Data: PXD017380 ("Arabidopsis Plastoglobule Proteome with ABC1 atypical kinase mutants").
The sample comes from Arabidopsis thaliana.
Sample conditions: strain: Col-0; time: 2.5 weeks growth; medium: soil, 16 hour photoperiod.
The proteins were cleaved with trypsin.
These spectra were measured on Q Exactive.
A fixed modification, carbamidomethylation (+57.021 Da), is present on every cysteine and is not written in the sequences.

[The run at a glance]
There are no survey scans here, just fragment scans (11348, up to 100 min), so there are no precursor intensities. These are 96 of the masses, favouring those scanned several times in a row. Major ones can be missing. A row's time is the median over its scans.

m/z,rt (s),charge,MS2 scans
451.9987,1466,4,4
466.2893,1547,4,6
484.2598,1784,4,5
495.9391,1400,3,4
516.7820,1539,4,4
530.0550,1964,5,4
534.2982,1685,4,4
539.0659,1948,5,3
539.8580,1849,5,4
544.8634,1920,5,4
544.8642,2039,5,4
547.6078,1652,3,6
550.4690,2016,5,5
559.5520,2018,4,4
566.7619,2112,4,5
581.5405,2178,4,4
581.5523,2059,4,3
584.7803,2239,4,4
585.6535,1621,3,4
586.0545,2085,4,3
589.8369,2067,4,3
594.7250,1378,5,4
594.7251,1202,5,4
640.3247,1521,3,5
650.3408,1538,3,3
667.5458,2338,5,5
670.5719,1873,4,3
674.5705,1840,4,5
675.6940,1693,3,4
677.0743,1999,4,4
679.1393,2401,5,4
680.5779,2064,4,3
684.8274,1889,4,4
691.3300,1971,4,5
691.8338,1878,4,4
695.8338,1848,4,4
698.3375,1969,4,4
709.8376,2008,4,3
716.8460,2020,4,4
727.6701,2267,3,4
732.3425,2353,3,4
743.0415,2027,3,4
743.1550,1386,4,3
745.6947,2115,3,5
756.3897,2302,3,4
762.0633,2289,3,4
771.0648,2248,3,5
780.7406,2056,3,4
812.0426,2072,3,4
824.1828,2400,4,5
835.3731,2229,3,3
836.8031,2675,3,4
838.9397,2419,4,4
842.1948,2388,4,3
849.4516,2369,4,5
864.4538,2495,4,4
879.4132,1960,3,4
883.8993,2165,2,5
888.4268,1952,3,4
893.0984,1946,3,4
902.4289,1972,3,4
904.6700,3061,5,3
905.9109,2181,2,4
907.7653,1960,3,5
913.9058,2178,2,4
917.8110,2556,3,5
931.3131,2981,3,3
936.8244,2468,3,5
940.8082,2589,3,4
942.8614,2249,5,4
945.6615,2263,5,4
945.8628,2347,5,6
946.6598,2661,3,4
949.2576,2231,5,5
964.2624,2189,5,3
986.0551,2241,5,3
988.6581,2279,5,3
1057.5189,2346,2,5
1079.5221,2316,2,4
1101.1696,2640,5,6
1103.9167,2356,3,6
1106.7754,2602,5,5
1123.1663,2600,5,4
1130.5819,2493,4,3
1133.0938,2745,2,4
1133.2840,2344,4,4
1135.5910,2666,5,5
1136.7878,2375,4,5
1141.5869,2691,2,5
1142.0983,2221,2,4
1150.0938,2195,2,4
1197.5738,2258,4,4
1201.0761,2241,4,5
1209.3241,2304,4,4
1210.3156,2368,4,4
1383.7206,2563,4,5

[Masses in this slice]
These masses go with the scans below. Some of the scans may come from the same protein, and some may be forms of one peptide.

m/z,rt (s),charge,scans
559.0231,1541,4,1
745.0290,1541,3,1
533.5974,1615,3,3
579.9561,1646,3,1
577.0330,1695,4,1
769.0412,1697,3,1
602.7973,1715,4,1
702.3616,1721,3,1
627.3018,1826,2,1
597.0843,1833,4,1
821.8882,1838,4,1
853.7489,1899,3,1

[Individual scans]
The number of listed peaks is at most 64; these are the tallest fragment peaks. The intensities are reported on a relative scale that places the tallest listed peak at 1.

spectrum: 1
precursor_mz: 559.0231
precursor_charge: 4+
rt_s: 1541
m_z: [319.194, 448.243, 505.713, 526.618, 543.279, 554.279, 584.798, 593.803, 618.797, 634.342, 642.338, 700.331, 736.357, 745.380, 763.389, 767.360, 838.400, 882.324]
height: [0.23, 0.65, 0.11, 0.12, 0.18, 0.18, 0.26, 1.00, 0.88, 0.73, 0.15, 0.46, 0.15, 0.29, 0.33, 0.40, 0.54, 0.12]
Annotated peaks: 319.194 y3 +ATK | 448.243 y4 +E | 634.342 y6 +SV | 763.389 y7 +E | 554.279 b9^2 | 618.797 b10^2 +E | 700.331 b11^2 +Y | 745.380 y7-18
Call: ILKEDNHQEEYAESVEATK
Assignment confidence: 90%
Also possible: -
Source protein: Similarity to heat shock protein (Q9FND5)

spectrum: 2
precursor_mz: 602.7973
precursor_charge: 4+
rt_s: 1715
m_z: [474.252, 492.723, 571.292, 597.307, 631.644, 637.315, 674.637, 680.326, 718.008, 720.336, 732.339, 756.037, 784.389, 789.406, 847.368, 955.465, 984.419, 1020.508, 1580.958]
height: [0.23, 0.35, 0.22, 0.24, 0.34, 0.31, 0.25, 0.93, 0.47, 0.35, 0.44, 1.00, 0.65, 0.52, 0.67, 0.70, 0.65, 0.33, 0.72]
Annotated peaks: 474.252 y4 | 732.339 y6 +EE | 847.368 y7 +D | 984.419 y8 +H | 492.723 y8^2 | 720.336 y12^2 | 784.389 y13^2 +K | 955.465 y16^2 +ENV | 637.315 y16^3 | 680.326 y17^3 +E | 718.008 y18^3 +L | 756.037 y19^3 +N | 597.307 b11-18^2
Call: AANLEENVKIENVHDEEAPMR
Assignment confidence: 99%
Also possible: -
Source protein: Probable splicing factor 3A subunit 1 (At1g14650, Q8RXF1)

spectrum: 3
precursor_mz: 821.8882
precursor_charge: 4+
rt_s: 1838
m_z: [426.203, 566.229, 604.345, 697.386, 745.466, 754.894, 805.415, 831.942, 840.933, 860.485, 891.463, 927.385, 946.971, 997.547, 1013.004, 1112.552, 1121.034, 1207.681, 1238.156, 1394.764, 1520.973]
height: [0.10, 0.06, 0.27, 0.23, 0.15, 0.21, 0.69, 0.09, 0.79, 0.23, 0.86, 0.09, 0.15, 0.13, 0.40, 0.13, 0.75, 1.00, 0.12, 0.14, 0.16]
Annotated peaks: 745.466 y6 | 860.485 y7 +D | 997.547 y8 +H | 1207.681 y10 +PL | 604.345 y10^2 | 697.386 y12^2 +GE | 754.894 y13^2 +D | 805.415 y14^2 +T | 840.933 y15^2 +A | 891.463 y16^2 +T | 1013.004 y18^2 +DQ | 1121.034 y20^2 +SE | 831.942 y15-18^2 | 946.971 y17-17^2 | 927.385 b9-18
Call: NGDNTVNETVSEDQTATDGEPLHDVETIKR
Assignment confidence: 90%
Also possible: -
Source protein: Similarity to heat shock protein (Q9FND5)

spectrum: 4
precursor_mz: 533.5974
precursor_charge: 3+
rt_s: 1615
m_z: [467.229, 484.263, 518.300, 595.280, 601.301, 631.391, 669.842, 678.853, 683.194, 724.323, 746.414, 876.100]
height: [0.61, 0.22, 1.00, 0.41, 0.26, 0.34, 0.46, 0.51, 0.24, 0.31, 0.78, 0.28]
Annotated peaks: 518.300 y5 | 631.391 y6 +I | 746.414 y7 +D | 467.229 b4 | 595.280 b5 +Q | 724.323 b6 +E | 678.853 y12-18^2
Call: HSLEQEEDIGNISK
Assignment confidence: 90%
Also possible: -
Source protein: Similarity to heat shock protein (Q9FND5)

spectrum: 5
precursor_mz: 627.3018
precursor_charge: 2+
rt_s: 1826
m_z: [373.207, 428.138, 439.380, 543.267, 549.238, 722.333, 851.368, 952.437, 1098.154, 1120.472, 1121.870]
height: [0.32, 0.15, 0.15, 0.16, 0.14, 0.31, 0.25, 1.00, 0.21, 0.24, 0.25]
Annotated peaks: 373.207 y3 +PEK | 722.333 y6 +DFS | 851.368 y7 +E | 952.437 y8 +T
Call: TSLTEDFSPEK
Assignment confidence: 90%
Also possible: -
Source protein: Protein PLASTID TRANSCRIPTIONALLY ACTIVE 16, chloroplastic (PTAC16, Q9STF2)

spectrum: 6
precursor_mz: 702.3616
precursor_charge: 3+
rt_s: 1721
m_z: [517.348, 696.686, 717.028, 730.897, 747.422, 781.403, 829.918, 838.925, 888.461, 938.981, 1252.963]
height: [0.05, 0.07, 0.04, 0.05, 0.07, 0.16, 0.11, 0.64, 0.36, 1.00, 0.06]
Annotated peaks: 747.422 y6 | 730.897 y12^2 | 781.403 y13^2 +T | 838.925 y14^2 +D | 888.461 y15^2 +V | 938.981 y16^2 +T | 829.918 y14-18^2 | 696.686 p-17^3
Call: EVTVDTEREADITEKIEK
Assignment confidence: 90%
Also possible: -
Source protein: Similarity to heat shock protein (Q9FND5)

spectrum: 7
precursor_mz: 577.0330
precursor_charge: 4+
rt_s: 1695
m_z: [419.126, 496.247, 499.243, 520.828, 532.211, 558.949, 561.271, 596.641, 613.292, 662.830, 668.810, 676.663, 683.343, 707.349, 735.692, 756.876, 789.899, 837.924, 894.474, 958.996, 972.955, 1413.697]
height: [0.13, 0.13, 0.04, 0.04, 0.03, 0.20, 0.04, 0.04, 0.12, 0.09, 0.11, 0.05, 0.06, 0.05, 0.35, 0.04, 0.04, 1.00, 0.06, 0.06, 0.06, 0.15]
Annotated peaks: 496.247 y8^2 | 668.810 y11^2 +TDE | 837.924 y14^2 +PIK | 558.949 y14^3 | 894.474 y15^2 +I | 596.641 y15^3 | 958.996 y16^2 +E | 1413.697 b12 | 707.349 b12^2 | 419.126 int CEE | 532.211 int CEEI
Call: VCEEIPIKTDEVREETDSR
Assignment confidence: 90%
Also possible: -
Source protein: Similarity to heat shock protein (Q9FND5)

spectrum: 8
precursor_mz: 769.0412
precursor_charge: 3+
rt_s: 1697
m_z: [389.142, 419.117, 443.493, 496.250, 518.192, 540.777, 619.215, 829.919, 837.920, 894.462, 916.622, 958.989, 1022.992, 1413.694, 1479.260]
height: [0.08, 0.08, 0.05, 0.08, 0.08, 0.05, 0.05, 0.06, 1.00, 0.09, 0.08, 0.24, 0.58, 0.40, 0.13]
The same neutral mass as scan 7, at another charge and at about the same time. Shared peaks include that scan's b12, y8^2, y14^2, y15^2 and y16^2.
Annotated peaks: 496.250 y8^2 | 837.920 y14^2 | 894.462 y15^2 +I | 958.989 y16^2 +E | 518.192 b4 | 1413.694 b12
Call: VCEEIPIKTDEVREETDSR
Assignment confidence: 90%
Also possible: -
Source protein: Similarity to heat shock protein (Q9FND5)

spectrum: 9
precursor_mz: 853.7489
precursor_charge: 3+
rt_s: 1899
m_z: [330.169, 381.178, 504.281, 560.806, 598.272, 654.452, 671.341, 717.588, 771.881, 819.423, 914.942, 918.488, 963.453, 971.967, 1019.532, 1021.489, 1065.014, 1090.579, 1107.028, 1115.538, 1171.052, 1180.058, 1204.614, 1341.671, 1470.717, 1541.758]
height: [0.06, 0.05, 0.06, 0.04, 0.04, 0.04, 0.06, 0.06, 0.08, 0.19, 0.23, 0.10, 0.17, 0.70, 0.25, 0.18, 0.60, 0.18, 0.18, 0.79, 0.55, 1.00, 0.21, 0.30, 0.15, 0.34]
Annotated peaks: 504.281 y4 | 819.423 y7 +SVE | 918.488 y8 +V | 1019.532 y9 +T | 1090.579 y10 +A | 1204.614 y11 +N | 1341.671 y12 +H | 671.341 y12^2 | 1470.717 y13 +E | 1541.758 y14 +A | 914.942 y17^2 +GTE | 971.967 y18^2 +N | 1021.489 y19^2 +V | 1065.014 y20^2 +S | 1115.538 y21^2 +T | 1180.058 y22^2 +E | 330.169 b3 +TVE | 963.453 y18-17^2 | 1107.028 y21-17^2 | 1171.052 y22-18^2
Call: TVETSVNGTEAEHNATVSVEEISR
Assignment confidence: 99%
Also possible: -
Source protein: Similarity to heat shock protein (Q9FND5)

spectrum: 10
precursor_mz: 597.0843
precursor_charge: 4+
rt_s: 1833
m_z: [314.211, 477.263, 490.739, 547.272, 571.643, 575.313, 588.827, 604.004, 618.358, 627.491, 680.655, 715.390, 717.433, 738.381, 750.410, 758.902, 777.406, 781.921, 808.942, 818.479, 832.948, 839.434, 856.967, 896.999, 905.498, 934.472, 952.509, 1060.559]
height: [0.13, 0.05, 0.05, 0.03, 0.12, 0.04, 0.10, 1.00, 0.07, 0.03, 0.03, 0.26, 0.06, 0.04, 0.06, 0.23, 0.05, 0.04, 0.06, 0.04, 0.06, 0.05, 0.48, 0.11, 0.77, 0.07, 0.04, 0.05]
Annotated peaks: 618.358 y5 | 717.433 y6 +V | 1060.559 y9 +DDI | 715.390 y13^2 | 758.902 y14^2 +S | 856.967 y16^2 +PV | 571.643 y16^3 | 905.498 y17^2 +P | 604.004 y17^3 | 314.211 b3 +SIL | 477.263 b4 +Y
Call: SILYVPPVSPSGKDDIVNQKTK
Assignment confidence: 90%
Also possible: -
Source protein: Heat shock protein 90-6, mitochondrial (HSP90-6, F4JFN3)

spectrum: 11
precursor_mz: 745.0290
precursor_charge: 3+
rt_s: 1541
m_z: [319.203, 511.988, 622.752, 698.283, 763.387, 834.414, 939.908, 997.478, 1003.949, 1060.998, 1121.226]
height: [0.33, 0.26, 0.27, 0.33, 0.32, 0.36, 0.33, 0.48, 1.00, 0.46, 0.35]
Annotated peaks: 319.203 y3 +ATK | 763.387 y7 | 834.414 y8 +A | 997.478 y9 +Y | 939.908 y16^2 | 1003.949 y17^2 +K
Call: ILKEDNHQEEYAESVEATK
Assignment confidence: 90%
Also possible: -
Source protein: Similarity to heat shock protein (Q9FND5)

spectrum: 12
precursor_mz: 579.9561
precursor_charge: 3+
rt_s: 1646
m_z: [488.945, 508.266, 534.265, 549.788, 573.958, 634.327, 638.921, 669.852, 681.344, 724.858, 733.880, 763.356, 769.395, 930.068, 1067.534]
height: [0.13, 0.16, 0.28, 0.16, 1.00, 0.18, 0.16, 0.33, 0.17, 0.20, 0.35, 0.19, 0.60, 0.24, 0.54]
Annotated peaks: 534.265 y4 | 1067.534 y8 | 733.880 y12^2 | 769.395 y13^2 +A | 724.858 y12-18^2 | 573.958 p-18^3
Call: EAAEAAKEFEKQMQK
Assignment confidence: 90%
Also possible: -
Source protein: Protein PLASTID TRANSCRIPTIONALLY ACTIVE 16, chloroplastic (PTAC16, Q9STF2)

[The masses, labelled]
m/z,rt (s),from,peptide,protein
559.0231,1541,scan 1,ILKEDNHQEEYAESVEATK,Similarity to heat shock protein (Q9FND5)
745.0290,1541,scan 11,ILKEDNHQEEYAESVEATK,Similarity to heat shock protein (Q9FND5)
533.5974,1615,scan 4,HSLEQEEDIGNISK,Similarity to heat shock protein (Q9FND5)
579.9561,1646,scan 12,EAAEAAKEFEKQMQK,PTAC16
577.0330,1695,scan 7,VCEEIPIKTDEVREETDSR,Similarity to heat shock protein (Q9FND5)
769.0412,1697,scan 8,VCEEIPIKTDEVREETDSR,Similarity to heat shock protein (Q9FND5)
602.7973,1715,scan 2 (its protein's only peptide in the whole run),AANLEENVKIENVHDEEAPMR,At1g14650 (rests on one peptide)
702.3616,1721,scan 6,EVTVDTEREADITEKIEK,Similarity to heat shock protein (Q9FND5)
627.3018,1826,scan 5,TSLTEDFSPEK,PTAC16
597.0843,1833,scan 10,SILYVPPVSPSGKDDIVNQKTK,HSP90-6
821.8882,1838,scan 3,NGDNTVNETVSEDQTATDGEPLHDVETIKR,Similarity to heat shock protein (Q9FND5)
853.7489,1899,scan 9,TVETSVNGTEAEHNATVSVEEISR,Similarity to heat shock protein (Q9FND5)

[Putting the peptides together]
- Scans 1, 3, 4, 6, 7, 8, 9 and 11: 6 peptides of Similarity to heat shock protein (Q9FND5). These scans cover residues 161-174, 196-268, 296-314 and 1275-1292 of its 2910 residues.
- Scans 5 and 12: 2 peptides of Protein PLASTID TRANSCRIPTIONALLY ACTIVE 16, chloroplastic (PTAC16, Q9STF2). These scans cover residues 261-271 and 371-385 of its 510 residues.